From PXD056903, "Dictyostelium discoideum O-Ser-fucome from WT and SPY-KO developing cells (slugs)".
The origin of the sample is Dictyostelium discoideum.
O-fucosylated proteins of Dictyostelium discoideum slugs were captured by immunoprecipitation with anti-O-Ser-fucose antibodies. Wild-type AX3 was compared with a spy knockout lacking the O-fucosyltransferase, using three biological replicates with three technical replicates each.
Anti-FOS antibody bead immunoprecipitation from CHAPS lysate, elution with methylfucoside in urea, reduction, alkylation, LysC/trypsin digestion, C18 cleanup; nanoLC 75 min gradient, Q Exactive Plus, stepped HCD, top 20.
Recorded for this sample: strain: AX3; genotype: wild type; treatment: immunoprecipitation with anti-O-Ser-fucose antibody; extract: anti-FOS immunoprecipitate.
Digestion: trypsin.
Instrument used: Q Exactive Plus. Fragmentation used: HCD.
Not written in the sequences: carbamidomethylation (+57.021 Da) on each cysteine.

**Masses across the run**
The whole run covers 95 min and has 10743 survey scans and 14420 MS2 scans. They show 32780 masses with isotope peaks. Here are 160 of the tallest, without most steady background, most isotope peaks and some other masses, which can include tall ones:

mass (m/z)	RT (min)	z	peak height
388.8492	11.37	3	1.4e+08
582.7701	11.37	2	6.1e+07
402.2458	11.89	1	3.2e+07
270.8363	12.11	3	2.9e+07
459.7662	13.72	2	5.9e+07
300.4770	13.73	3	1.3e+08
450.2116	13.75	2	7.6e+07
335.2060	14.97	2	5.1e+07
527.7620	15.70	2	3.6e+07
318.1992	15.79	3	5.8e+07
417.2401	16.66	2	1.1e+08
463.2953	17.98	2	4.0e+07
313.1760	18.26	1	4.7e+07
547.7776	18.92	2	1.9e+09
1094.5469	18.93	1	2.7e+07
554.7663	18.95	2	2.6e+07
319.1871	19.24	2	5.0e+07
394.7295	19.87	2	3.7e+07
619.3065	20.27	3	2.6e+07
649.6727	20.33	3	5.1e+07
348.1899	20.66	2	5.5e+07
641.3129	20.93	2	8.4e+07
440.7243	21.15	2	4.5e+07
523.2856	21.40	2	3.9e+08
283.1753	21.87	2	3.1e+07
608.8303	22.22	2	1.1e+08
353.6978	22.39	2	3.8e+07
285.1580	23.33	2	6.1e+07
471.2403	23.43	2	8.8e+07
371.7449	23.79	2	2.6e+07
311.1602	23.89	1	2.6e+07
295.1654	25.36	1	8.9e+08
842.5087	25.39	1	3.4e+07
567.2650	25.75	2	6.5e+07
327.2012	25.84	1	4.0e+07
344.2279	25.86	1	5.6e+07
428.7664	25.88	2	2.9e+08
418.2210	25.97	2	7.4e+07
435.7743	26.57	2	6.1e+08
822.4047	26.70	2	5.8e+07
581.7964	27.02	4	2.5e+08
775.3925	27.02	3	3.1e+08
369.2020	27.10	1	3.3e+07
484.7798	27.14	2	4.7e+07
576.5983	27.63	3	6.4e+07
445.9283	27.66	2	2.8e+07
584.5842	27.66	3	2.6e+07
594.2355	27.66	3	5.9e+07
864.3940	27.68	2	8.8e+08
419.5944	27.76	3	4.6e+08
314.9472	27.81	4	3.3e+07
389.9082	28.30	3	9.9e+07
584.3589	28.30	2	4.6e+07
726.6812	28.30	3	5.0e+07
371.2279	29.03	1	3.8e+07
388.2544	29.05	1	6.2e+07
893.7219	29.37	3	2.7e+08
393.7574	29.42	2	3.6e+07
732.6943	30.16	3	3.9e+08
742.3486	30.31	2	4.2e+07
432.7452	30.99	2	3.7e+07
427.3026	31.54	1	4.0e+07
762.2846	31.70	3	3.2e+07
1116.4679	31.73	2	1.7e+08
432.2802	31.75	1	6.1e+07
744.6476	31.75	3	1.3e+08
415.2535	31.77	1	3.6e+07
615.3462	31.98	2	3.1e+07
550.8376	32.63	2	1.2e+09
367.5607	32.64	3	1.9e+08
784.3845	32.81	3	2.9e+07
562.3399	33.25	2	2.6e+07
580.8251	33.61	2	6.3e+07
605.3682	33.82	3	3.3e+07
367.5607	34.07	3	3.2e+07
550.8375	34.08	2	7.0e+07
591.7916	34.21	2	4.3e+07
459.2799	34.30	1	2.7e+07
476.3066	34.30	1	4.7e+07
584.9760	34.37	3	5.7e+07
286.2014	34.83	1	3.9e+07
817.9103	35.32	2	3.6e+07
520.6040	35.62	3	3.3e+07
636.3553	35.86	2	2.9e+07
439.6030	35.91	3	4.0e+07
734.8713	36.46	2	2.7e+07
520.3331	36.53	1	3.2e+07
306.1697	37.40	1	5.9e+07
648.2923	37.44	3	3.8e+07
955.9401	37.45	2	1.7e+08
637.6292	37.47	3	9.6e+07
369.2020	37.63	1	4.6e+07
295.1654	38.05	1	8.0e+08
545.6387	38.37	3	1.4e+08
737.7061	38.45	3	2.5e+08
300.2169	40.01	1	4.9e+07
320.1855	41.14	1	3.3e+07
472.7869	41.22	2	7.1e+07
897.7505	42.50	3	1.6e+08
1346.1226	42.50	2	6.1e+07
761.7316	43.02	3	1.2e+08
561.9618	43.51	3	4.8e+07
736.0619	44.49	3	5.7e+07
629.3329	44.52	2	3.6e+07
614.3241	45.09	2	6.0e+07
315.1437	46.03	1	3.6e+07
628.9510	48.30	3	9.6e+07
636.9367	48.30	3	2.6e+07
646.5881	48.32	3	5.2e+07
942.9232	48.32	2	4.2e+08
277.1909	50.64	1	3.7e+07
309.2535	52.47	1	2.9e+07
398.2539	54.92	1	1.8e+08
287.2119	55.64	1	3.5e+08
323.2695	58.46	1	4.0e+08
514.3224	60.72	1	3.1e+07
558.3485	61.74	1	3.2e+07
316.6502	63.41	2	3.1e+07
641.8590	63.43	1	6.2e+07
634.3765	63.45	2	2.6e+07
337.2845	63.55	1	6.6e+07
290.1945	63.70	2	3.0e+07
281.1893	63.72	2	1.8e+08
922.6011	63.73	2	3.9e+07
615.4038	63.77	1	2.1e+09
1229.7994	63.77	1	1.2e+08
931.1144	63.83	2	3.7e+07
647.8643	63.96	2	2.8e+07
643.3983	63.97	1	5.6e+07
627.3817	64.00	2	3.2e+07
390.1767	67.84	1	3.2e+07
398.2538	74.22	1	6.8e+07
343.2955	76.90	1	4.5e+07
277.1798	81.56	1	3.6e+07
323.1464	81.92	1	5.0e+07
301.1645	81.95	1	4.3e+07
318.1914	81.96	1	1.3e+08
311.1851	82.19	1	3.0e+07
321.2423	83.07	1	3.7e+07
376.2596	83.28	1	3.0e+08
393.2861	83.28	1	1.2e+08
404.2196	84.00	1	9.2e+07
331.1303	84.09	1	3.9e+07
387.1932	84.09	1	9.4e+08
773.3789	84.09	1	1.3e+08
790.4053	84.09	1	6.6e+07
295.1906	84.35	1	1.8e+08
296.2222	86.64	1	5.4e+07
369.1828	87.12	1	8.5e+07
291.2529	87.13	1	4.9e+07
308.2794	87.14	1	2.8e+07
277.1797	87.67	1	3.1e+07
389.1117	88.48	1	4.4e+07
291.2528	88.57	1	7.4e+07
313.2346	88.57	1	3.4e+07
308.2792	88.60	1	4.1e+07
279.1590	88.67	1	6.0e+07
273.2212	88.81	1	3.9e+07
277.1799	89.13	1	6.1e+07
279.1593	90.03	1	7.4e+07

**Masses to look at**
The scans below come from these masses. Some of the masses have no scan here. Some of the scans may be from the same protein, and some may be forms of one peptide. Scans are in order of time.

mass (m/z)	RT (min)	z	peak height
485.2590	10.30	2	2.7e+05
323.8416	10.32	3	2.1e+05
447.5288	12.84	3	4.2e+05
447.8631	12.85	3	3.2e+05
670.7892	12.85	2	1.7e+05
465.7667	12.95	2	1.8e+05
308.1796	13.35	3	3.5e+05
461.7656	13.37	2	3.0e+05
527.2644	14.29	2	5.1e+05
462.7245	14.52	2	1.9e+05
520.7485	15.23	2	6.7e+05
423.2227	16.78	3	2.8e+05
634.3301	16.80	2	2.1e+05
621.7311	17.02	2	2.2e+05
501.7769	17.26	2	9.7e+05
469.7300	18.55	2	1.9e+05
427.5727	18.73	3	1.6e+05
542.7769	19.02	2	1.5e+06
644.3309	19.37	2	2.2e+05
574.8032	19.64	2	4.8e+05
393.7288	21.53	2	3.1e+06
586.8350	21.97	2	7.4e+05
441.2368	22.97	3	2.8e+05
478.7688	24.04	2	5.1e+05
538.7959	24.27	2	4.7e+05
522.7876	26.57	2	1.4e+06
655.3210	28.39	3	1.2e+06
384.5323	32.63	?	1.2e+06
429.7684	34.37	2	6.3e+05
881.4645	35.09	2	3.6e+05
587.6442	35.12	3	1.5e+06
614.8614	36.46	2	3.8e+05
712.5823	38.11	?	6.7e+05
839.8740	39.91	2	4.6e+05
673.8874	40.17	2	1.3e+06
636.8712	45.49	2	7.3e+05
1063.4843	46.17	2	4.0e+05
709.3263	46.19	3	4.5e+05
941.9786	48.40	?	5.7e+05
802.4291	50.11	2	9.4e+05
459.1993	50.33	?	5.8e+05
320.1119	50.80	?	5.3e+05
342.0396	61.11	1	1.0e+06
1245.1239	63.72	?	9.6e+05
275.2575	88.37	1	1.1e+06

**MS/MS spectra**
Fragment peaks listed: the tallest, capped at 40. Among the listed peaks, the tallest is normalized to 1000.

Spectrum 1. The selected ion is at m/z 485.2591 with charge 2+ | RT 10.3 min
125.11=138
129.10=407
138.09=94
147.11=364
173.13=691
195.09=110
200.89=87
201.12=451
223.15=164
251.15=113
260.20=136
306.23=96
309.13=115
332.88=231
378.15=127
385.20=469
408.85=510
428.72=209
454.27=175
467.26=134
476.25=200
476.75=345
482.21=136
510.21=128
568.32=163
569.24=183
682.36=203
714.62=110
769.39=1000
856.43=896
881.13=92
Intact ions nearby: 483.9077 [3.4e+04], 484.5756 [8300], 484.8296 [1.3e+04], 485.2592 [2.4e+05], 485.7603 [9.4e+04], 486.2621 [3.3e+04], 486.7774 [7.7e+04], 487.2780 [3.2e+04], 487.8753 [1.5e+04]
Assignment: LSSNNGHIK 99%
Source protein: GATA zinc finger domain-containing protein 7 (gtaG, Q55C49)
Ions assigned: 129.10 -> y(1)-H2O | 147.11 -> y(1) | 173.13 -> a(2) | 195.09 -> int. GH | 201.12 -> b(2) | 223.15 -> int. HI-CO | 251.15 -> int. HI | 260.20 -> y(2) | 309.13 -> int. NGH | 385.20 -> y(7) 2+ | 428.72 -> y(8) 2+ | 454.27 -> y(4) | 476.25 -> precursor-H2O 2+ | 476.75 -> precursor-NH3 2+ | 568.32 -> y(5) | 682.36 -> y(6) | 769.39 -> y(7) | 856.43 -> y(8)

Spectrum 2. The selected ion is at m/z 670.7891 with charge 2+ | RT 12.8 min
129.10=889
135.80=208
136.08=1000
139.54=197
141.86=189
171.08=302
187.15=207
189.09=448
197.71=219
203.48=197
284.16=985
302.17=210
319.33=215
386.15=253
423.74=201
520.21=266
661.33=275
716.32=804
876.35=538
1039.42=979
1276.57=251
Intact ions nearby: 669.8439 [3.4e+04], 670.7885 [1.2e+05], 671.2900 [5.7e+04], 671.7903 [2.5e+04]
Assignment: STLYCHNCGTK 90%
Source protein: GATA zinc finger domain-containing protein 7 (gtaG, Q55C49)
Ions assigned: 129.10 -> y(1)-H2O | 136.08 -> immonium Y | 171.08 -> b(2)-H2O | 189.09 -> b(2) | 284.16 -> b(3)-H2O | 302.17 -> b(3) | 520.21 -> y(8) 2+ | 716.32 -> y(6) | 876.35 -> y(7) | 1039.42 -> y(8)

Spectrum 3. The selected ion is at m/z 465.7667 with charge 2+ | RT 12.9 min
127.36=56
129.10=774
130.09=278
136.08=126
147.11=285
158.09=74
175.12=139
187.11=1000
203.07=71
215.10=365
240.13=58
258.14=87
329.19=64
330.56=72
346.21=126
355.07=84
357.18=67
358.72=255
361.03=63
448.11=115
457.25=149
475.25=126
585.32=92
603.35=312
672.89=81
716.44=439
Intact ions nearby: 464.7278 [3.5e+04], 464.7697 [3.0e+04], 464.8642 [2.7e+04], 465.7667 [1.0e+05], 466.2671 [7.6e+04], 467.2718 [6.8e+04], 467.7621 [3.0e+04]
Assignment: DVIKEAQK 90%
Source protein: V-type proton ATPase subunit E (vatE, O00780)
Ions assigned: 129.10 -> y(1)-H2O | 130.09 -> y(1)-NH3 | 147.11 -> y(1) | 187.11 -> a(2) | 215.10 -> b(2) | 258.14 -> y(2)-NH3 | 329.19 -> y(3)-NH3 | 346.21 -> y(3) | 358.72 -> y(6) 2+ | 457.25 -> precursor-NH3 2+ | 475.25 -> y(4) | 585.32 -> b(5) | 603.35 -> y(5) | 716.44 -> y(6)

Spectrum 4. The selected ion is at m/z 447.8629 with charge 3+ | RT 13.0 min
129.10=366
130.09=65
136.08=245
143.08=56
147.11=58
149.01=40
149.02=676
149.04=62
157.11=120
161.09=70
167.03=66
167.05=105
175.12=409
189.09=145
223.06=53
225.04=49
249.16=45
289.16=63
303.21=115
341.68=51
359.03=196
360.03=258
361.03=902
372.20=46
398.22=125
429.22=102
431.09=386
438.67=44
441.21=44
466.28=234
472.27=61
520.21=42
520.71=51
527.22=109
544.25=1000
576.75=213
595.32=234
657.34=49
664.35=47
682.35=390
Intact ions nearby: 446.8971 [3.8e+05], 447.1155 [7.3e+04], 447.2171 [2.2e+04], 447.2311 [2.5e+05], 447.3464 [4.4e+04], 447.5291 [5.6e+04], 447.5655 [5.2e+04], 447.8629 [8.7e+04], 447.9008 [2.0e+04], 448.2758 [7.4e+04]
Assignment: STLYCHNCGTK isolated at M+1 75% / something unlisted 25%
Source protein: GATA zinc finger domain-containing protein 7 (gtaG, Q55C49), if the peptide is right
Ions assigned: 129.10 -> y(1)-H2O | 130.09 -> y(1)-NH3 | 136.08 -> immonium Y | 147.11 -> y(1) | 161.09 -> a(2) | 189.09 -> b(2) | 438.67 -> y(7) 2+ | 520.21 -> y(8) 2+ | 520.71 -> y(8) 2+ iso1 | 576.75 -> y(9) 2+

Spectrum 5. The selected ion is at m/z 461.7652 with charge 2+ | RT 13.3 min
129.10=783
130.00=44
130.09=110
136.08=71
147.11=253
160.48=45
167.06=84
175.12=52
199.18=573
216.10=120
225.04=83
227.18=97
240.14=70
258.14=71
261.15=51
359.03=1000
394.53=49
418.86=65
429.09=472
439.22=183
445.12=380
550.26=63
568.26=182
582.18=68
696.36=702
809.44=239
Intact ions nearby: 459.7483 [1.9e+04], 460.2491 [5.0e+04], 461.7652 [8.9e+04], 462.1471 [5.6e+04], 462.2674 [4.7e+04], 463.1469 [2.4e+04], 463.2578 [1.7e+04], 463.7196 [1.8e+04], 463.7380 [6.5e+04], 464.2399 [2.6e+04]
Assignment: IIKEYEK 99%
Source protein: V-type proton ATPase subunit E (vatE, O00780)
Ions assigned: 129.10 -> y(1)-H2O | 130.09 -> y(1)-NH3 | 136.08 -> immonium Y | 147.11 -> y(1) | 199.18 -> a(2) | 227.18 -> b(2) | 258.14 -> y(2)-H2O | 439.22 -> y(3) | 568.26 -> y(4) | 696.36 -> y(5) | 809.44 -> y(6)

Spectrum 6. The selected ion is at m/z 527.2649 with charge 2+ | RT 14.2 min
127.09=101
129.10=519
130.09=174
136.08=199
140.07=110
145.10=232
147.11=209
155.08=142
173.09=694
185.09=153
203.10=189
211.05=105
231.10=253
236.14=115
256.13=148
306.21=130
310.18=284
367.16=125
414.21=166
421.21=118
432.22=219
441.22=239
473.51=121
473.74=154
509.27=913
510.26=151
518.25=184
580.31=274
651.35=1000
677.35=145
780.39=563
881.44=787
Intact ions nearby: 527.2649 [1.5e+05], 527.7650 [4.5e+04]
Assignment: ATTEAAAQYK 99%
Source protein: V-type proton ATPase subunit E (vatE, O00780)
Ions assigned: 129.10 -> y(1)-H2O | 130.09 -> y(1)-NH3 | 136.08 -> immonium Y | 145.10 -> a(2) | 147.11 -> y(1) | 155.08 -> b(2)-H2O | 173.09 -> b(2) | 185.09 -> int. TT-H2O | 203.10 -> int. TT | 231.10 -> int. TE | 256.13 -> b(3)-H2O | 310.18 -> y(2) | 421.21 -> y(3)-NH3 | 432.22 -> y(8)-H2O 2+ | 441.22 -> y(8) 2+ | 509.27 -> y(4) | 518.25 -> precursor-H2O 2+ | 580.31 -> y(5) | 651.35 -> y(6) | 780.39 -> y(7) | 881.44 -> y(8)

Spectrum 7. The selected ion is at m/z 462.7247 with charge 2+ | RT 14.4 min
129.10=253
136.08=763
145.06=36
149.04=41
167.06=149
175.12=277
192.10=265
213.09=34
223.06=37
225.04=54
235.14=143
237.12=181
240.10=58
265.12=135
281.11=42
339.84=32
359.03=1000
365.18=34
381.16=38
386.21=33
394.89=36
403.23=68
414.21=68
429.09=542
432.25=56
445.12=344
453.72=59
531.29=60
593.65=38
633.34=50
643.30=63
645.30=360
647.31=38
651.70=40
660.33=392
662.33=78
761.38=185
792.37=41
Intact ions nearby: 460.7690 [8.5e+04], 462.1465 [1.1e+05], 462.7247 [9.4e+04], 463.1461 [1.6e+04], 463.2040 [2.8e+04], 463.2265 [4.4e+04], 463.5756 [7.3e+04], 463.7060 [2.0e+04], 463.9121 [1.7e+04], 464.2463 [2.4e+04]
Assignment: YTEQVER 85% / something unlisted 15%
Source protein: Probable cytochrome b-c1 complex subunit 7 (DDB_G0286171, Q54M82)
Ions assigned: 136.08 -> immonium Y | 175.12 -> y(1) | 237.12 -> a(2) | 265.12 -> b(2) | 386.21 -> y(3)-NH3 | 403.23 -> y(3) | 453.72 -> precursor-H2O 2+ | 531.29 -> y(4) | 643.30 -> y(5)-NH3 | 660.33 -> y(5) | 761.38 -> y(6)

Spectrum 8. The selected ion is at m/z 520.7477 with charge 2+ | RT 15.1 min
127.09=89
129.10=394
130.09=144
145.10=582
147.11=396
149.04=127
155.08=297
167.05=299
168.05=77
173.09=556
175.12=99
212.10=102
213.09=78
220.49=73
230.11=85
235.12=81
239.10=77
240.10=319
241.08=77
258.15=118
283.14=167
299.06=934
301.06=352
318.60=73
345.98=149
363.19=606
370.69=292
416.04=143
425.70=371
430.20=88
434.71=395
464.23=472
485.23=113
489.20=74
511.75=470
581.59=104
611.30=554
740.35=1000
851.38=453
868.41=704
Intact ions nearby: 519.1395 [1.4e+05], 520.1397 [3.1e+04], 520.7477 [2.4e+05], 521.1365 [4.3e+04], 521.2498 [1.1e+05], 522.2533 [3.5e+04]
Assignment: ATQEFTSEK 99%
Source protein: V-type proton ATPase subunit E (vatE, O00780)
Ions assigned: 129.10 -> y(1)-H2O | 130.09 -> y(1)-NH3 | 145.10 -> a(2) | 147.11 -> y(1) | 155.08 -> b(2)-H2O | 173.09 -> b(2) | 212.10 -> int. TQ-H2O | 230.11 -> int. TQ | 258.15 -> y(2)-H2O | 283.14 -> b(3)-H2O | 363.19 -> y(3) | 425.70 -> y(7)-H2O 2+ | 430.20 -> b(4) | 434.71 -> y(7) 2+ | 464.23 -> y(4) | 485.23 -> y(8) 2+ | 511.75 -> precursor-H2O 2+ | 611.30 -> y(5) | 740.35 -> y(6) | 851.38 -> y(7)-NH3 | 868.41 -> y(7)

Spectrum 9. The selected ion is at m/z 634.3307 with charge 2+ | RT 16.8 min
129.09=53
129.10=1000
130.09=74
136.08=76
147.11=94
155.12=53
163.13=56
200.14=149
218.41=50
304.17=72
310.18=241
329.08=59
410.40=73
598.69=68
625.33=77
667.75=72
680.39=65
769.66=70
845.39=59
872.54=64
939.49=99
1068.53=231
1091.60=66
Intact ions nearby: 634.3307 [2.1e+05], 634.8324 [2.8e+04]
Assignment: AKEDTTQALYK 95%
Source protein: Calmodulin-like protein (calB, O00897)
Ions assigned: 129.10 -> y(1)-H2O | 130.09 -> y(1)-NH3 | 136.08 -> immonium Y | 147.11 -> y(1) | 200.14 -> b(2) | 310.18 -> y(2) | 625.33 -> precursor-H2O 2+ | 845.39 -> b(8) | 939.49 -> y(8) | 1068.53 -> y(9)

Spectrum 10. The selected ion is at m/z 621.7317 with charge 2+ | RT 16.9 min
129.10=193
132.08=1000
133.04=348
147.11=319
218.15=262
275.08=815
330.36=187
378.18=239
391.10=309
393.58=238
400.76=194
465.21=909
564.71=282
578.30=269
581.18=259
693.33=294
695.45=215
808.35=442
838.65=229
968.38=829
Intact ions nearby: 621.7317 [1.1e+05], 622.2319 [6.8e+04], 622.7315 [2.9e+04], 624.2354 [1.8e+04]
Assignment: NCCDDLSCAK 99%
Source protein: Prespore protein Dp87 (cotD, Q04503)
Ions assigned: 129.10 -> y(1)-H2O | 133.04 -> immonium C(cam) | 147.11 -> y(1) | 218.15 -> y(2) | 275.08 -> b(2) | 378.18 -> y(3) | 465.21 -> y(4) | 564.71 -> y(9) 2+ | 578.30 -> y(5) | 693.33 -> y(6) | 808.35 -> y(7) | 968.38 -> y(8)

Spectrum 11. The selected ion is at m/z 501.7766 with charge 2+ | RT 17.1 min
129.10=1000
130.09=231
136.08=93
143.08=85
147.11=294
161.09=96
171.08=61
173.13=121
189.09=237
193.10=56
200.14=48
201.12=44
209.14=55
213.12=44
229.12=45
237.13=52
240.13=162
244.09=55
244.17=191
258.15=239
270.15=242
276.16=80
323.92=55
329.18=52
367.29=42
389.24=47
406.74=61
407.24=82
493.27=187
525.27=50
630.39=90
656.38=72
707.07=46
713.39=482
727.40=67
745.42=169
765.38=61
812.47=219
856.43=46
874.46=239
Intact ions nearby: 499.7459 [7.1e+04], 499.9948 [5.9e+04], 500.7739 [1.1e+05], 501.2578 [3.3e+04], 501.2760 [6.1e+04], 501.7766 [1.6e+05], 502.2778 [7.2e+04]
Assignment: KEDAGLLEK 99%
Source protein: V-type proton ATPase subunit E (vatE, O00780)
Ions assigned: 129.10 -> y(1)-H2O | 130.09 -> y(1)-NH3 | 147.11 -> y(1) | 240.13 -> b(2)-H2O | 244.09 -> int. DAG | 258.15 -> b(2) | 276.16 -> y(2) | 389.24 -> y(3) | 493.27 -> precursor-NH3 2+ | 630.39 -> y(6) | 727.40 -> b(7) | 745.42 -> y(7) | 856.43 -> b(8) | 874.46 -> y(8)

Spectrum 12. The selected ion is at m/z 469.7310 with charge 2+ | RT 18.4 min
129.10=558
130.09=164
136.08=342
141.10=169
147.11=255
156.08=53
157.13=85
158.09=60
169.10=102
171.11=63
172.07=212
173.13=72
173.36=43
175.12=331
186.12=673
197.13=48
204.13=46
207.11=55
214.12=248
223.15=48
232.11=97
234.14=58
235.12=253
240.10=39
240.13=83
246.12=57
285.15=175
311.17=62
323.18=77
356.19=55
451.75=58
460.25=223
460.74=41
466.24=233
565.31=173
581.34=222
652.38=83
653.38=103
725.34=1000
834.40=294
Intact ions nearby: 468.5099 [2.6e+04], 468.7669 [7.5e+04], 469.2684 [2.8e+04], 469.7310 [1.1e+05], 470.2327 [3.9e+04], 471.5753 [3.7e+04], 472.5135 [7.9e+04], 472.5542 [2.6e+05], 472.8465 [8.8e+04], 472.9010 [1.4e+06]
Assignment: NVCVYQR 90%
Source protein: Asparagine--tRNA ligase, cytoplasmic (asnS1, Q554D9)
Ions assigned: 136.08 -> immonium Y | 158.09 -> y(1)-NH3 | 175.12 -> y(1) | 186.12 -> a(2) | 214.12 -> b(2) | 466.24 -> y(3) | 565.31 -> y(4) | 725.34 -> y(5)
Further peaks fit a co-eluting peptide: NGLAPHLSK, 2+, precursor 468.77. Ions: 147.11 -> y(1) | 172.07 -> b(2) | 234.14 -> y(2) | 285.15 -> b(3) | 356.19 -> b(4) | 581.34 -> y(5) | 652.38 -> y(6)

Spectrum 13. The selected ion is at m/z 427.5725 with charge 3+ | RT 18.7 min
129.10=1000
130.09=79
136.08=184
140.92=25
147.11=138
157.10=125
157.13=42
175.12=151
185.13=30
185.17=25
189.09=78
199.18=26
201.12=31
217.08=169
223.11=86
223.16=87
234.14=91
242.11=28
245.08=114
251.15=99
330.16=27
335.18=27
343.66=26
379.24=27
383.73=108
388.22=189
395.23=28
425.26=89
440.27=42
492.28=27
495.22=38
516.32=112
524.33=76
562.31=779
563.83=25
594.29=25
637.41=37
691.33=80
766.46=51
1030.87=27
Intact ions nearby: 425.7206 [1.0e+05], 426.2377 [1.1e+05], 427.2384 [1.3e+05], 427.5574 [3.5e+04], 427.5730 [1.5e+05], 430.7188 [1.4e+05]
Assignment: GVDEIHIKPGSK isolated at M+1 99%
Source protein: rRNA 2'-O-methyltransferase fibrillarin (fbl, Q55CW0)
Ions assigned: 129.10 -> a(2) | 130.09 -> y(1)-NH3 | 147.11 -> y(1) | 157.10 -> b(2) | 217.08 -> int. DE-CO | 223.16 -> int. IH-CO | 234.14 -> y(2) | 242.11 -> int. PGS | 245.08 -> int. DE | 251.15 -> int. IH | 379.24 -> int. HIK | 383.73 -> y(7) 2+ | 388.22 -> y(4) | 440.27 -> y(8) 2+ | 495.22 -> int. DEIH | 516.32 -> y(5) | 562.31 -> y(10) 2+ | 766.46 -> y(7)

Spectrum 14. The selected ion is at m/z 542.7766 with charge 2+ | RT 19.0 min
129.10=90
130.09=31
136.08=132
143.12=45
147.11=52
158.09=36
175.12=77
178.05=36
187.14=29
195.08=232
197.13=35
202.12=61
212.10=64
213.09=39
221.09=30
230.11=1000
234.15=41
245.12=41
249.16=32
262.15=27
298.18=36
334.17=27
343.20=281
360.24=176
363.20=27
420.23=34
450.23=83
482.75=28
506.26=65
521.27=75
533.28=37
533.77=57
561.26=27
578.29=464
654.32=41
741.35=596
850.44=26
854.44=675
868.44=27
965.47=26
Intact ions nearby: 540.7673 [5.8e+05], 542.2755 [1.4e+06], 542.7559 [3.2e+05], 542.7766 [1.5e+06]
Assignment: TQLYGASTSR isolated at M+1 99%
Source protein: V-type proton ATPase subunit E (vatE, O00780)
Ions assigned: 136.08 -> immonium Y | 158.09 -> y(1)-NH3 | 175.12 -> y(1) | 202.12 -> a(2) | 212.10 -> b(2)-H2O | 213.09 -> b(2)-NH3 | 221.09 -> int. YG | 230.11 -> b(2) | 245.12 -> y(2)-NH3 | 262.15 -> y(2) | 334.17 -> int. LYG | 343.20 -> b(3) | 363.20 -> y(3) | 450.23 -> y(4) | 482.75 -> y(9)-H2O 2+ | 506.26 -> b(4) | 521.27 -> y(5) | 533.77 -> precursor-NH3 2+ | 561.26 -> y(6)-NH3 | 578.29 -> y(6) | 741.35 -> y(7) | 854.44 -> y(8) | 965.47 -> y(9)-NH3

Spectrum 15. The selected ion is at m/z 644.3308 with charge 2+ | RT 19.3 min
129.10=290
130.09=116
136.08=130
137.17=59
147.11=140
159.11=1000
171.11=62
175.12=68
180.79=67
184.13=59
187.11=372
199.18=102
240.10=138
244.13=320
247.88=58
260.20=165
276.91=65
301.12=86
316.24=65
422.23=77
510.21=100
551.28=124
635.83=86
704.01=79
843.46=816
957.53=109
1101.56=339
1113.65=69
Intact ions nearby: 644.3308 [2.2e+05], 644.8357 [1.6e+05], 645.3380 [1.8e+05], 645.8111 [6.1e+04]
Assignment: SVGSNPTQQELK 90%
Source protein: Calmodulin-like protein (calB, O00897)
Ions assigned: 129.10 -> y(1)-H2O | 130.09 -> y(1)-NH3 | 147.11 -> y(1) | 159.11 -> a(2) | 187.11 -> b(2) | 244.13 -> b(3) | 260.20 -> y(2) | 422.23 -> y(7) 2+ | 551.28 -> y(10) 2+ | 843.46 -> y(7) | 1101.56 -> y(10)

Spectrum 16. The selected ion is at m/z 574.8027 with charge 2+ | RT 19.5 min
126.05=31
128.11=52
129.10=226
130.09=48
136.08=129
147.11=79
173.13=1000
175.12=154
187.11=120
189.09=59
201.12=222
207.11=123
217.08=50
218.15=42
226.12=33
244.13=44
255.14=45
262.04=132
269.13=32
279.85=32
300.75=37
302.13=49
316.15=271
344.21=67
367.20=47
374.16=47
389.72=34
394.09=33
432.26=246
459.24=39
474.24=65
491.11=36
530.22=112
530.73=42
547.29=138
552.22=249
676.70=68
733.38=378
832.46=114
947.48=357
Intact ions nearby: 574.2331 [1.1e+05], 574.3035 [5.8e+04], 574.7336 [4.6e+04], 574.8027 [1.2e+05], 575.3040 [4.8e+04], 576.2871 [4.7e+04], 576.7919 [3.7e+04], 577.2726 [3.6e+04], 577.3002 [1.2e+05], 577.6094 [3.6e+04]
Assignment: SIDVSVDKER isolated at M+1 99%
Source protein: V-type proton ATPase subunit E (vatE, O00780)
Ions assigned: 173.13 -> a(2) | 175.12 -> y(1) | 187.11 -> int. VS | 201.12 -> b(2) | 244.13 -> int. DK | 302.13 -> int. DVS | 316.15 -> b(3) | 367.20 -> y(6) 2+ | 432.26 -> y(3) | 474.24 -> y(8) 2+ | 547.29 -> y(4) | 733.38 -> y(6) | 832.46 -> y(7) | 947.48 -> y(8)

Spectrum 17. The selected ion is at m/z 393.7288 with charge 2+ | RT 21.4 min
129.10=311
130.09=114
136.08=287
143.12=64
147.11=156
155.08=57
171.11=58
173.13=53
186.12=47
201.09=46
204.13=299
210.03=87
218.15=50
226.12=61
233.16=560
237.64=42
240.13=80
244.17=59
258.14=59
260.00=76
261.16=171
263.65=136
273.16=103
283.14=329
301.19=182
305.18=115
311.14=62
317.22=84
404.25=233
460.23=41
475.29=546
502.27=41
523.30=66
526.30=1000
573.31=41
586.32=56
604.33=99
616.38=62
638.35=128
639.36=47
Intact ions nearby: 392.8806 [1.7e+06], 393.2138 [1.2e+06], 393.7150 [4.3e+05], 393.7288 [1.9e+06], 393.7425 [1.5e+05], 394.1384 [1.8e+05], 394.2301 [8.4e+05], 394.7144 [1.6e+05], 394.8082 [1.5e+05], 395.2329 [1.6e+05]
Assignment: FLPQGPK 55% / something unlisted 45%
Source protein: V-type proton ATPase subunit E (vatE, O00780), if the peptide is right
Ions assigned: 129.10 -> y(1)-H2O | 130.09 -> y(1)-NH3 | 147.11 -> y(1) | 233.16 -> a(2) | 244.17 -> y(2) | 261.16 -> b(2) | 263.65 -> y(5) 2+ | 301.19 -> y(3) | 526.30 -> y(5)
Further peaks fit a co-eluting peptide: MKEIAEASLGK, 3+, precursor 392.88. Ions: 204.13 -> y(2) | 317.22 -> y(3) | 404.25 -> y(4) | 475.29 -> y(5) | 502.27 -> b(4) | 573.31 -> b(5) | 604.33 -> y(6)

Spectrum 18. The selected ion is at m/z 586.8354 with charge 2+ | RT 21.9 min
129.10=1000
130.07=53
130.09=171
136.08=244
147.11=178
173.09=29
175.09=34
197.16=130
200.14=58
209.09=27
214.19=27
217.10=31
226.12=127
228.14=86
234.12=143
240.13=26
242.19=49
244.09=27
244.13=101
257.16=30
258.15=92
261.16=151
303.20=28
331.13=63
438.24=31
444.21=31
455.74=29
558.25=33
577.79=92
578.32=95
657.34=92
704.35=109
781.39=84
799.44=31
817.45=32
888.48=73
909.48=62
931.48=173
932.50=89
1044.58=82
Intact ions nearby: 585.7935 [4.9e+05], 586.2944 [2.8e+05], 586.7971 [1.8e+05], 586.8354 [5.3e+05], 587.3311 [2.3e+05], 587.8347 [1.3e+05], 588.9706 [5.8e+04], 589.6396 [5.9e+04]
Assignment: KINLSNELNK 99%
Source protein: V-type proton ATPase subunit E (vatE, O00780)
Ions assigned: 129.10 -> y(1)-H2O | 130.09 -> y(1)-NH3 | 147.11 -> y(1) | 214.19 -> a(2) | 242.19 -> b(2) | 244.13 -> y(2)-NH3 | 261.16 -> y(2) | 331.13 -> int. SNE | 444.21 -> int. LSNE | 578.32 -> precursor-NH3 2+ | 704.35 -> y(6) | 799.44 -> b(7) | 817.45 -> y(7) | 931.48 -> y(8) | 1044.58 -> y(9)

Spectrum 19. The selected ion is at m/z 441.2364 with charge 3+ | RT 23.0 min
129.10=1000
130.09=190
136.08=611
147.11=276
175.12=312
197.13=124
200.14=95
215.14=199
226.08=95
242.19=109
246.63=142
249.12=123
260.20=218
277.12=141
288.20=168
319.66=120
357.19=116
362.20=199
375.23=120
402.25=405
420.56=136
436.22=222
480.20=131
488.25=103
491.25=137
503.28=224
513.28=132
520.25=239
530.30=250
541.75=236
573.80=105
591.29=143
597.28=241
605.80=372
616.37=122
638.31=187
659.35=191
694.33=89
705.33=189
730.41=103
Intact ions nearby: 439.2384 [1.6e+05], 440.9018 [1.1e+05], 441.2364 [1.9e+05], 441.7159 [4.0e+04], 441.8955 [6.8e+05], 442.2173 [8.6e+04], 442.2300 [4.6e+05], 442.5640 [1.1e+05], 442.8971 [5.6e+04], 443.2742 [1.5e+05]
Assignment: KGNGYANIQDLK isolated at M+1 99%
Source protein: Calmodulin-like protein (calB, O00897)
Ions assigned: 129.10 -> y(1)-H2O | 130.09 -> y(1)-NH3 | 136.08 -> immonium Y | 147.11 -> y(1) | 242.19 -> y(2)-H2O | 260.20 -> y(2) | 357.19 -> b(4) | 375.23 -> y(3) | 503.28 -> y(4) | 520.25 -> b(5) | 591.29 -> b(6) | 616.37 -> y(5) | 705.33 -> b(7) | 730.41 -> y(6)

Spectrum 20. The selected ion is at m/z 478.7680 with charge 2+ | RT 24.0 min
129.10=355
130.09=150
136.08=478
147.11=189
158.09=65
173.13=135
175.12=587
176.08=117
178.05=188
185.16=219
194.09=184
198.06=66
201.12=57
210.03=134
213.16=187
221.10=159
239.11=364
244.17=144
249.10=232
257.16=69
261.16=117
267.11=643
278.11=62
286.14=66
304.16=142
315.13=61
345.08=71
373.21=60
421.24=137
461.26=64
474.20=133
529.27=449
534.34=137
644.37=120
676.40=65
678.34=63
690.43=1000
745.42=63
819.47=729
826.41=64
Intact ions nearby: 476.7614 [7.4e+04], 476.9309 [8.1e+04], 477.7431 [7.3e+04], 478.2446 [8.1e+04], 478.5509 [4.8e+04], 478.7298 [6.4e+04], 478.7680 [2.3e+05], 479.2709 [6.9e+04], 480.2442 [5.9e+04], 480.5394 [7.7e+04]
Assignment: HEGVFIVR 99%
Source protein: rRNA 2'-O-methyltransferase fibrillarin (fbl, Q55CW0)
Ions assigned: 158.09 -> y(1)-NH3 | 175.12 -> y(1) | 185.16 -> int. IV-CO | 213.16 -> int. IV | 239.11 -> a(2) | 249.10 -> b(2)-H2O | 257.16 -> y(2)-NH3 | 261.16 -> int. FI | 267.11 -> b(2) | 286.14 -> int. EGV | 304.16 -> int. GVF | 534.34 -> y(4) | 690.43 -> y(6) | 819.47 -> y(7)

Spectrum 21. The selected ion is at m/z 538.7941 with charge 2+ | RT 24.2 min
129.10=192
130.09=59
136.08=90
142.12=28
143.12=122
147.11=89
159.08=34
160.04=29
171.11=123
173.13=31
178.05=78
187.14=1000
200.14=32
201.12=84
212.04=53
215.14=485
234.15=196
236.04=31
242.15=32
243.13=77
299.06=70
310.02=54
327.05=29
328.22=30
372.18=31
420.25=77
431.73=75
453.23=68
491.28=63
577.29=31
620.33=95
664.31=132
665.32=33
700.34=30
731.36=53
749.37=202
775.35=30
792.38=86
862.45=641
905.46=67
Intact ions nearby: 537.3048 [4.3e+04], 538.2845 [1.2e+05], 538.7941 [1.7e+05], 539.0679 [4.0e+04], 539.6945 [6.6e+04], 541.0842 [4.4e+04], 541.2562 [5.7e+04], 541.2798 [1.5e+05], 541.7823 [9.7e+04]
Assignment: TIIEEASVSK 99%
Source protein: Asparagine--tRNA ligase, cytoplasmic (asnS1, Q554D9)
Ions assigned: 129.10 -> y(1)-H2O | 130.09 -> y(1)-NH3 | 147.11 -> y(1) | 159.08 -> int. AS | 187.14 -> a(2) | 215.14 -> b(2) | 234.15 -> y(2) | 243.13 -> int. IE | 328.22 -> b(3) | 372.18 -> int. IEE | 420.25 -> y(4) | 431.73 -> y(8) 2+ | 491.28 -> y(5) | 620.33 -> y(6) | 731.36 -> y(7)-H2O | 749.37 -> y(7) | 862.45 -> y(8)

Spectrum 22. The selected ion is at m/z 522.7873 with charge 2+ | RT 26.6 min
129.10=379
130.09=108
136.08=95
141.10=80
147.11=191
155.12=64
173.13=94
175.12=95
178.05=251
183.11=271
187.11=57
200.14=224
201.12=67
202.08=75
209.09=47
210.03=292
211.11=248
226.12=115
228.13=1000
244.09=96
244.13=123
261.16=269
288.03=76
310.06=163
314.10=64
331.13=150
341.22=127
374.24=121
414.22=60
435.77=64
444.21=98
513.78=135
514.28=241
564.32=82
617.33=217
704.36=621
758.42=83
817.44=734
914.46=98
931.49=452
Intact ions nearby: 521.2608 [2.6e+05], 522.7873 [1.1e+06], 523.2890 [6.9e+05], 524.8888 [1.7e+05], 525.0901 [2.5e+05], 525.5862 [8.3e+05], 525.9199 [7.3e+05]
Compared with scan 18, the neutral mass is about 128.10 Da lighter. The peaks in common include that scan's y(1), y(2), y(6), y(7) and y(8).
Assignment: INLSNELNK 99%
Source protein: V-type proton ATPase subunit E (vatE, O00780)
Ions assigned: 129.10 -> y(1)-H2O | 130.09 -> y(1)-NH3 | 147.11 -> y(1) | 173.13 -> int. LS-CO | 183.11 -> int. LS-H2O | 200.14 -> a(2) | 201.12 -> int. LS | 202.08 -> int. SN | 211.11 -> b(2)-NH3 | 228.13 -> b(2) | 244.09 -> int. NE | 244.13 -> y(2)-NH3 | 261.16 -> y(2) | 331.13 -> int. SNE | 341.22 -> b(3) | 374.24 -> y(3) | 444.21 -> int. LSNE | 513.78 -> precursor-H2O 2+ | 514.28 -> precursor-NH3 2+ | 617.33 -> y(5) | 704.36 -> y(6) | 817.44 -> y(7) | 914.46 -> y(8)-NH3 | 931.49 -> y(8)

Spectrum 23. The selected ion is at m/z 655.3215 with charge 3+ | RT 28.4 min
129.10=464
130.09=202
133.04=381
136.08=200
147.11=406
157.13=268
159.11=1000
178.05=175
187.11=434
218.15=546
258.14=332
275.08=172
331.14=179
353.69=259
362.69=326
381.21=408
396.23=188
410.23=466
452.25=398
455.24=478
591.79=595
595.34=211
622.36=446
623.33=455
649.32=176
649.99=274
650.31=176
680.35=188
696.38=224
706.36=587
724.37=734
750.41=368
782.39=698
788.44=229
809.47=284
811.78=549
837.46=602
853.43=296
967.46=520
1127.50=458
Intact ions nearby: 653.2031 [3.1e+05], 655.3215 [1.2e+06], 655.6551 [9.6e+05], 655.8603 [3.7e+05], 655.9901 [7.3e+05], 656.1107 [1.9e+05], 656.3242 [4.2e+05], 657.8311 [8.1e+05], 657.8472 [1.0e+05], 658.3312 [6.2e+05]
Assignment: RGPSGPATLCNACGLAYAK 99%
Source protein: GATA zinc finger domain-containing protein 7 (gtaG, Q55C49)
Ions assigned: 129.10 -> y(1)-H2O | 130.09 -> y(1)-NH3 | 133.04 -> immonium C(cam) | 136.08 -> immonium Y | 147.11 -> y(1) | 218.15 -> y(2) | 275.08 -> int. CN | 331.14 -> int. CGL | 353.69 -> b(8)-H2O 2+ | 362.69 -> b(8) 2+ | 381.21 -> y(3) | 410.23 -> b(9)-H2O 2+ | 452.25 -> y(4) | 455.24 -> b(5) | 591.79 -> b(12) 2+ | 622.36 -> y(6) | 623.33 -> b(7) | 649.32 -> precursor-H2O 3+ | 696.38 -> a(8) | 706.36 -> b(8)-H2O | 724.37 -> b(8) | 782.39 -> y(7) | 809.47 -> a(9) | 837.46 -> b(9) | 853.43 -> y(8) | 967.46 -> y(9) | 1127.50 -> y(10)

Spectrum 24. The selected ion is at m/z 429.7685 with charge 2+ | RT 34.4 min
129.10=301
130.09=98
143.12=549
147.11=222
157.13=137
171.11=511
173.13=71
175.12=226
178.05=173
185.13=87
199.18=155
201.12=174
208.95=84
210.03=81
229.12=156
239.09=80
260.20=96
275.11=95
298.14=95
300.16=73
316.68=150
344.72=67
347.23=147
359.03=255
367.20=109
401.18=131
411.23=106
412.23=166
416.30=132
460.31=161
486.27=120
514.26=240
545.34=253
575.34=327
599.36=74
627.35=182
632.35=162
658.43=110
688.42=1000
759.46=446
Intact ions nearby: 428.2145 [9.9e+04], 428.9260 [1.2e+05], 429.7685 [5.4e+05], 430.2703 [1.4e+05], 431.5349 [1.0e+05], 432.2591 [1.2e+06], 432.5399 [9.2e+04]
Assignment: VAIDLSLK 99%
Source protein: Probable cytochrome b-c1 complex subunit 7 (DDB_G0286171, Q54M82)
Ions assigned: 129.10 -> y(1)-H2O | 130.09 -> y(1)-NH3 | 143.12 -> a(2) | 147.11 -> y(1) | 157.13 -> int. AI-CO | 171.11 -> b(2) | 173.13 -> int. LS-CO | 185.13 -> int. AI | 201.12 -> int. LS | 229.12 -> int. ID | 260.20 -> y(2) | 300.16 -> int. AID | 344.72 -> y(6) 2+ | 347.23 -> y(3) | 460.31 -> y(4) | 575.34 -> y(5) | 688.42 -> y(6) | 759.46 -> y(7)

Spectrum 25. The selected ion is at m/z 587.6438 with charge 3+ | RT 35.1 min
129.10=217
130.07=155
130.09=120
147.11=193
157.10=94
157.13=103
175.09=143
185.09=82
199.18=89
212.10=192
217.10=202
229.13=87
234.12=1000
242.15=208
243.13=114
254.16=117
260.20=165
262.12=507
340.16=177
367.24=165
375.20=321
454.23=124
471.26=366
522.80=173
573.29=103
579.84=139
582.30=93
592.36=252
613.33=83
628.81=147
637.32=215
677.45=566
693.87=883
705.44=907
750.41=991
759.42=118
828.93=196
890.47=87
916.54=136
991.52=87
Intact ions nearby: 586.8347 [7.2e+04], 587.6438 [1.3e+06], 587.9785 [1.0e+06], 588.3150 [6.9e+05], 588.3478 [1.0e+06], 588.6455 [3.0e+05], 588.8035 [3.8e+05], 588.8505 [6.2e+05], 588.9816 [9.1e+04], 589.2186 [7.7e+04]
Assignment: NFILQEAQDKANEIK 90%
Source protein: V-type proton ATPase subunit E (vatE, O00780)
Ions assigned: 129.10 -> y(1)-H2O | 130.09 -> y(1)-NH3 | 147.11 -> y(1) | 234.12 -> a(2) | 242.15 -> int. LQ | 260.20 -> y(2) | 262.12 -> b(2) | 375.20 -> b(3) | 471.26 -> b(4)-NH3 | 573.29 -> y(10) 2+ | 628.81 -> y(11)-NH3 2+ | 637.32 -> y(11) 2+ | 693.87 -> y(12) 2+ | 750.41 -> y(13) 2+
Further peaks fit a co-eluting peptide: RPLPQIPNQL, 2+, precursor 588.35. Ions: 254.16 -> b(2) | 367.24 -> b(3) | 592.36 -> b(5) | 705.44 -> b(6) | 916.54 -> b(8)

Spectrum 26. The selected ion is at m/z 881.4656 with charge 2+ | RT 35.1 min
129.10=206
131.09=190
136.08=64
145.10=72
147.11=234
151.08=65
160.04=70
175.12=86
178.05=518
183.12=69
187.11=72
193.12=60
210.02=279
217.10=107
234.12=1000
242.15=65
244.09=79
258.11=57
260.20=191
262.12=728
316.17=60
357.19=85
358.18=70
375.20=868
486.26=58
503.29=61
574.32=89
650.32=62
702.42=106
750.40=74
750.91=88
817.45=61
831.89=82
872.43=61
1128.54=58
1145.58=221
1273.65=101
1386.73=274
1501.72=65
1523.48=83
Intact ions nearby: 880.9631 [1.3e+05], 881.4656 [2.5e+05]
Assignment: NFILQEAQDKANEIK isolated at M+1 99%
Source protein: V-type proton ATPase subunit E (vatE, O00780)
Ions assigned: 129.10 -> y(1)-H2O | 147.11 -> y(1) | 234.12 -> a(2) | 242.15 -> int. LQ | 244.09 -> int. QD | 258.11 -> int. QE | 260.20 -> y(2) | 262.12 -> b(2) | 357.19 -> b(3)-H2O | 358.18 -> b(3)-NH3 | 375.20 -> b(3) | 486.26 -> y(4)-NH3 | 574.32 -> y(5) | 702.42 -> y(6) | 750.40 -> y(13) 2+ | 750.91 -> y(13) 2+ iso1 | 817.45 -> y(7) | 1128.54 -> y(10)-NH3 | 1145.58 -> y(10) | 1273.65 -> y(11) | 1386.73 -> y(12) | 1501.72 -> b(13)

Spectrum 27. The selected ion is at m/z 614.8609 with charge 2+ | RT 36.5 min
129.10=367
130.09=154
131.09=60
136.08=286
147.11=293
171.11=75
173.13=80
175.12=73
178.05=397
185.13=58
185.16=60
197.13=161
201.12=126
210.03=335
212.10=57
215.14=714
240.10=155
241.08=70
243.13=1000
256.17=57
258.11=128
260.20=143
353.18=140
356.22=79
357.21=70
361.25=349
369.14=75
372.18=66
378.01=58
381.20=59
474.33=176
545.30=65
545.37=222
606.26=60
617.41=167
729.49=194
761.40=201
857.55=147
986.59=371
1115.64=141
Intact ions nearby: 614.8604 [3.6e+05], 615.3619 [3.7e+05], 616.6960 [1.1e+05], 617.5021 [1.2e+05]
Assignment: IEEQLAAITLK 99%
Source protein: Asparagine--tRNA ligase, cytoplasmic (asnS1, Q554D9)
Ions assigned: 129.10 -> y(1)-H2O | 130.09 -> y(1)-NH3 | 147.11 -> y(1) | 185.13 -> int. LA | 215.14 -> a(2) | 240.10 -> int. EQ-H2O | 243.13 -> b(2) | 256.17 -> int. LAA | 258.11 -> int. EQ | 260.20 -> y(2) | 357.21 -> int. AAIT | 361.25 -> y(3) | 372.18 -> b(3) | 474.33 -> y(4) | 545.37 -> y(5) | 729.49 -> y(7) | 857.55 -> y(8) | 986.59 -> y(9) | 1115.64 -> y(10)

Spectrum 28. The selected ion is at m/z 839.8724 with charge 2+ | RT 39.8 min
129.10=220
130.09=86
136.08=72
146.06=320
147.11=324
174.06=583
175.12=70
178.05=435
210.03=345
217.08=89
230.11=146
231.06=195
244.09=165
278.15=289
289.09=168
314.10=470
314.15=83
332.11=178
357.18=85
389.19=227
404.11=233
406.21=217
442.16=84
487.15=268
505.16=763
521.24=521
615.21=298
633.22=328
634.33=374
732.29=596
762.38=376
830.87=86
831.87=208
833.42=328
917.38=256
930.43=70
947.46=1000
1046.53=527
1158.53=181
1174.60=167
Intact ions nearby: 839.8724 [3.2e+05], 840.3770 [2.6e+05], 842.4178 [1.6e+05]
Assignment: [Acetyl]-MDDTQVNAQLDQMK 99%
Source protein: V-type proton ATPase subunit E (vatE, O00780)
Ions assigned: 129.10 -> y(1)-H2O | 130.09 -> y(1)-NH3 | 146.06 -> a(1) | 147.11 -> y(1) | 174.06 -> b(1) | 217.08 -> int. DT | 230.11 -> int. TQ | 231.06 -> int. DD | 244.09 -> int. DQ | 278.15 -> y(2) | 289.09 -> b(2) | 314.10 -> int. DDT-H2O | 314.15 -> int. NAQ | 332.11 -> int. DDT | 357.18 -> int. QLD | 389.19 -> y(3)-NH3 | 404.11 -> b(3) | 406.21 -> y(3) | 487.15 -> b(4)-H2O | 505.16 -> b(4) | 521.24 -> y(4) | 615.21 -> b(5)-H2O | 633.22 -> b(5) | 634.33 -> y(5) | 732.29 -> b(6) | 762.38 -> y(6) | 830.87 -> precursor-H2O 2+ | 833.42 -> y(7) | 917.38 -> b(8) | 930.43 -> y(8)-NH3 | 947.46 -> y(8) | 1046.53 -> y(9) | 1174.60 -> y(10)

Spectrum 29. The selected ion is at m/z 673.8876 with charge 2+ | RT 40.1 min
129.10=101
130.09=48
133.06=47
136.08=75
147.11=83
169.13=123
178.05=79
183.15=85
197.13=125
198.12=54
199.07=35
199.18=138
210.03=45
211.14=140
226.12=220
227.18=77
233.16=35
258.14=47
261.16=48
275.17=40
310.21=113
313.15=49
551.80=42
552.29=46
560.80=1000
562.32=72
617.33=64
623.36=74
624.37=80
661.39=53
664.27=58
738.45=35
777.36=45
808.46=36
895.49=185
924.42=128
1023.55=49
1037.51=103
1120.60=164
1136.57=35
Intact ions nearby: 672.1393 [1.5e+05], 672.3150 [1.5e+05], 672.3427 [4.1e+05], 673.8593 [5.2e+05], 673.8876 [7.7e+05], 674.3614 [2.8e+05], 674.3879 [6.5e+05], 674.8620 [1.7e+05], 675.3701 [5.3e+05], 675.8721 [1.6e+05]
Assignment: LLPQSFVSSLQK 99%
Source protein: Probable cytochrome b-c1 complex subunit 7 (DDB_G0286171, Q54M82)
Ions assigned: 129.10 -> y(1)-H2O | 130.09 -> y(1)-NH3 | 147.11 -> y(1) | 198.12 -> int. PQ-CO | 199.18 -> a(2) | 226.12 -> int. PQ | 227.18 -> b(2) | 258.14 -> y(2)-NH3 | 275.17 -> y(2) | 313.15 -> int. PQS | 551.80 -> y(10)-H2O 2+ | 552.29 -> y(10)-NH3 2+ | 560.80 -> y(10) 2+ | 562.32 -> y(5) | 661.39 -> y(6) | 808.46 -> y(7) | 895.49 -> y(8) | 1023.55 -> y(9) | 1120.60 -> y(10)
Further peaks fit a co-eluting peptide: LPVIFICENNK, 2+, precursor 673.86. Ions: 211.14 -> b(2) | 261.16 -> y(2) | 310.21 -> b(3) | 664.27 -> y(5) | 777.36 -> y(6) | 924.42 -> y(7) | 1037.51 -> y(8) | 1136.57 -> y(9)

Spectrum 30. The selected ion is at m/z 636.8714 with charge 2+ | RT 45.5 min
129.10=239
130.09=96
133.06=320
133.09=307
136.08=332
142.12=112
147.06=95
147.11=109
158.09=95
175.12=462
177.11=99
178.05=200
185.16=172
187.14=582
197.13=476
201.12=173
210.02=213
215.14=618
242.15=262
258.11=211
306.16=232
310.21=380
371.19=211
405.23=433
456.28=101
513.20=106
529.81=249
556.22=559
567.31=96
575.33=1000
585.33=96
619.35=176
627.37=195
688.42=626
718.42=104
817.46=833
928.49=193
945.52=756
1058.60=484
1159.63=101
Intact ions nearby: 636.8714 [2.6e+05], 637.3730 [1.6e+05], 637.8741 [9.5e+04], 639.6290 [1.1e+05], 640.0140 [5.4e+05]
Assignment: ITIQELGIVMR 99%
Source protein: Calmodulin-like protein (calB, O00897)
Ions assigned: 158.09 -> y(1)-NH3 | 175.12 -> y(1) | 187.14 -> a(2) | 197.13 -> b(2)-H2O | 215.14 -> b(2) | 242.15 -> int. IQ | 258.11 -> int. QE | 306.16 -> y(2) | 310.21 -> b(3)-H2O | 371.19 -> int. IQE | 405.23 -> y(3) | 456.28 -> b(4) | 529.81 -> y(9) 2+ | 567.31 -> b(5)-H2O | 575.33 -> y(5) | 585.33 -> b(5) | 688.42 -> y(6) | 817.46 -> y(7) | 928.49 -> y(8)-NH3 | 945.52 -> y(8) | 1058.60 -> y(9)

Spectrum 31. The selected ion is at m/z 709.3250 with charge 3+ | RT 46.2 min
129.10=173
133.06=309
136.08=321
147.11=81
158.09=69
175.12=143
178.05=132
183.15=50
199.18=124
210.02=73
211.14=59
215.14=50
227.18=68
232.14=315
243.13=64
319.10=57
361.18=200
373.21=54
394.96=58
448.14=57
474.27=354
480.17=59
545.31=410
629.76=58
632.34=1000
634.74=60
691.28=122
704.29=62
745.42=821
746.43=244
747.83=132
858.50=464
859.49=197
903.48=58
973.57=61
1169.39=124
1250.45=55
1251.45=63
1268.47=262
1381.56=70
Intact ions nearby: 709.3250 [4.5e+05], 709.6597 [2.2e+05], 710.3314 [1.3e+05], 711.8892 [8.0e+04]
Assignment: SDYNGPTCCGGVILSALEGR 99%
Source protein: V-type proton ATPase subunit E (vatE, O00780)
Ions assigned: 136.08 -> immonium Y | 158.09 -> y(1)-NH3 | 175.12 -> y(1) | 199.18 -> int. IL-CO | 215.14 -> int. LE-CO | 227.18 -> int. IL | 232.14 -> y(2) | 243.13 -> int. LE | 361.18 -> y(3) | 373.21 -> y(7) 2+ | 474.27 -> y(4) | 480.17 -> b(4) | 545.31 -> y(5) | 632.34 -> y(6) | 745.42 -> y(7) | 858.50 -> y(8) | 1169.39 -> b(11) | 1250.45 -> b(12)-H2O | 1251.45 -> b(12)-NH3 | 1268.47 -> b(12) | 1381.56 -> b(13)

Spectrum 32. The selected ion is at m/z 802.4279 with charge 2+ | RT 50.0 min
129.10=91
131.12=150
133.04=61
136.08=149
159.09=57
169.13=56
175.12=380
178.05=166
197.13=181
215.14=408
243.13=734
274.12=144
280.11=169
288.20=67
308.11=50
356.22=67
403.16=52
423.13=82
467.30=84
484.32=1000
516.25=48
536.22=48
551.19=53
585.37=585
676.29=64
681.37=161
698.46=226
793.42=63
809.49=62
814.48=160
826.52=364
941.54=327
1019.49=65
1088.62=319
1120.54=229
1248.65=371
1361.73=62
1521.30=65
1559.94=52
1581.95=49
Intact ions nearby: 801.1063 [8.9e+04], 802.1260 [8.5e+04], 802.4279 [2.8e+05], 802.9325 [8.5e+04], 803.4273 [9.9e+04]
Assignment: LEICFDQLTPVIR 99%
Source protein: V-type proton ATPase subunit E (vatE, O00780)
Ions assigned: 133.04 -> immonium C(cam) | 169.13 -> int. PV-CO | 175.12 -> y(1) | 197.13 -> int. PV | 215.14 -> a(2) | 243.13 -> b(2) | 274.12 -> int. IC | 280.11 -> int. CF-CO | 288.20 -> y(2) | 308.11 -> int. CF | 356.22 -> b(3) | 403.16 -> int. EIC | 423.13 -> int. CFD | 467.30 -> y(4)-NH3 | 484.32 -> y(4) | 516.25 -> b(4) | 536.22 -> int. ICFD | 551.19 -> int. CFDQ | 585.37 -> y(5) | 681.37 -> y(11) 2+ | 698.46 -> y(6) | 793.42 -> precursor-H2O 2+ | 809.49 -> y(7)-NH3 | 826.52 -> y(7) | 941.54 -> y(8) | 1019.49 -> b(8) | 1088.62 -> y(9) | 1120.54 -> b(9) | 1248.65 -> y(10) | 1361.73 -> y(11)

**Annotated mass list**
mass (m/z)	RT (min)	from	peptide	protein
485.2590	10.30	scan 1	LSSNNGHIK	gtaG
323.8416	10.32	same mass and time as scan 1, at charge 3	LSSNNGHIK	gtaG
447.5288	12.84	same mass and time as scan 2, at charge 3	STLYCHNCGTK	gtaG
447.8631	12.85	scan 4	STLYCHNCGTK isolated at M+1 (uncertain)	gtaG, if the peptide is right
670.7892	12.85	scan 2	STLYCHNCGTK	gtaG
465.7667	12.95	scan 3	DVIKEAQK	vatE
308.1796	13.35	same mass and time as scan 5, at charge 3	IIKEYEK	vatE
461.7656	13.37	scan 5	IIKEYEK	vatE
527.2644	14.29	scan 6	ATTEAAAQYK	vatE
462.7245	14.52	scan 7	YTEQVER	DDB_G0286171
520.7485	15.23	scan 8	ATQEFTSEK	vatE
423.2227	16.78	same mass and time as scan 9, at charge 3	AKEDTTQALYK	calB
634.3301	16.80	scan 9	AKEDTTQALYK	calB
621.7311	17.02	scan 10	NCCDDLSCAK	cotD
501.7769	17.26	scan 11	KEDAGLLEK	vatE
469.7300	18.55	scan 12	NVCVYQR	asnS1
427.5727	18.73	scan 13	GVDEIHIKPGSK isolated at M+1	fbl
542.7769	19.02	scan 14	TQLYGASTSR isolated at M+1	vatE
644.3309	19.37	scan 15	SVGSNPTQQELK	calB
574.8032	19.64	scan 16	SIDVSVDKER isolated at M+1	vatE
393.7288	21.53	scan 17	FLPQGPK (uncertain)	vatE, if the peptide is right
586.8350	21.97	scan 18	KINLSNELNK	vatE
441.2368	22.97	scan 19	KGNGYANIQDLK isolated at M+1	calB
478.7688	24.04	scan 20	HEGVFIVR	fbl
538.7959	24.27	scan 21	TIIEEASVSK	asnS1
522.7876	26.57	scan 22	INLSNELNK	vatE
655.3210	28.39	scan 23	RGPSGPATLCNACGLAYAK	gtaG
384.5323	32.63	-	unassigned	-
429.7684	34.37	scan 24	VAIDLSLK	DDB_G0286171
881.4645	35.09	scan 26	NFILQEAQDKANEIK isolated at M+1	vatE
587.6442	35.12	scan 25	NFILQEAQDKANEIK	vatE
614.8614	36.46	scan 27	IEEQLAAITLK	asnS1
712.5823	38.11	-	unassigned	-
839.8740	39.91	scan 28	[Acetyl]-MDDTQVNAQLDQMK	vatE
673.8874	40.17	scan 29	LLPQSFVSSLQK	DDB_G0286171
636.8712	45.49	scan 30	ITIQELGIVMR	calB
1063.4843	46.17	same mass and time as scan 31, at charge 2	SDYNGPTCCGGVILSALEGR	vatE
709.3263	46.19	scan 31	SDYNGPTCCGGVILSALEGR	vatE
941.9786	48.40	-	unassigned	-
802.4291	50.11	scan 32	LEICFDQLTPVIR	vatE
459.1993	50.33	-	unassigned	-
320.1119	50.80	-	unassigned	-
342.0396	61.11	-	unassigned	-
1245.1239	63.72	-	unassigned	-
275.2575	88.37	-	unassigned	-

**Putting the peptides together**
- Scans 1, 2 and 23: 3 peptides of GATA zinc finger domain-containing protein 7 (gtaG, Q55C49). These scans cover residues 781-789, 838-848 and 855-873 of its 1006 residues. Scan 4 may belong here too.
- Scans 3, 5, 6, 8, 11, 14, 16, 18, 22, 25, 26, 28, 31 and 32: 13 peptides of V-type proton ATPase subunit E (vatE, O00780). These scans cover residues 1-29, 32-40, 51-57, 67-76, 91-98, 136-154, 160-169, 177-196 and 207-229 of its 233 residues. Scan 17 may belong here too.
- Scans 7, 24 and 29: 3 peptides of Probable cytochrome b-c1 complex subunit 7 (DDB_G0286171, Q54M82). These scans cover residues 6-17, 61-68 and 93-99 of its 109 residues.
- Scans 9, 15, 19 and 30: 4 peptides of Calmodulin-like protein (calB, O00897). These scans cover residues 2-12, 26-48 and 93-104 of its 149 residues.
- Scans 12, 21 and 27: 3 peptides of Asparagine--tRNA ligase, cytoplasmic (asnS1, Q554D9). These scans cover residues 35-44, 197-207 and 640-646 of its 653 residues.
- Scans 13 and 20: 2 peptides of rRNA 2'-O-methyltransferase fibrillarin (fbl, Q55CW0). These scans cover residues 105-112 and 163-174 of its 334 residues.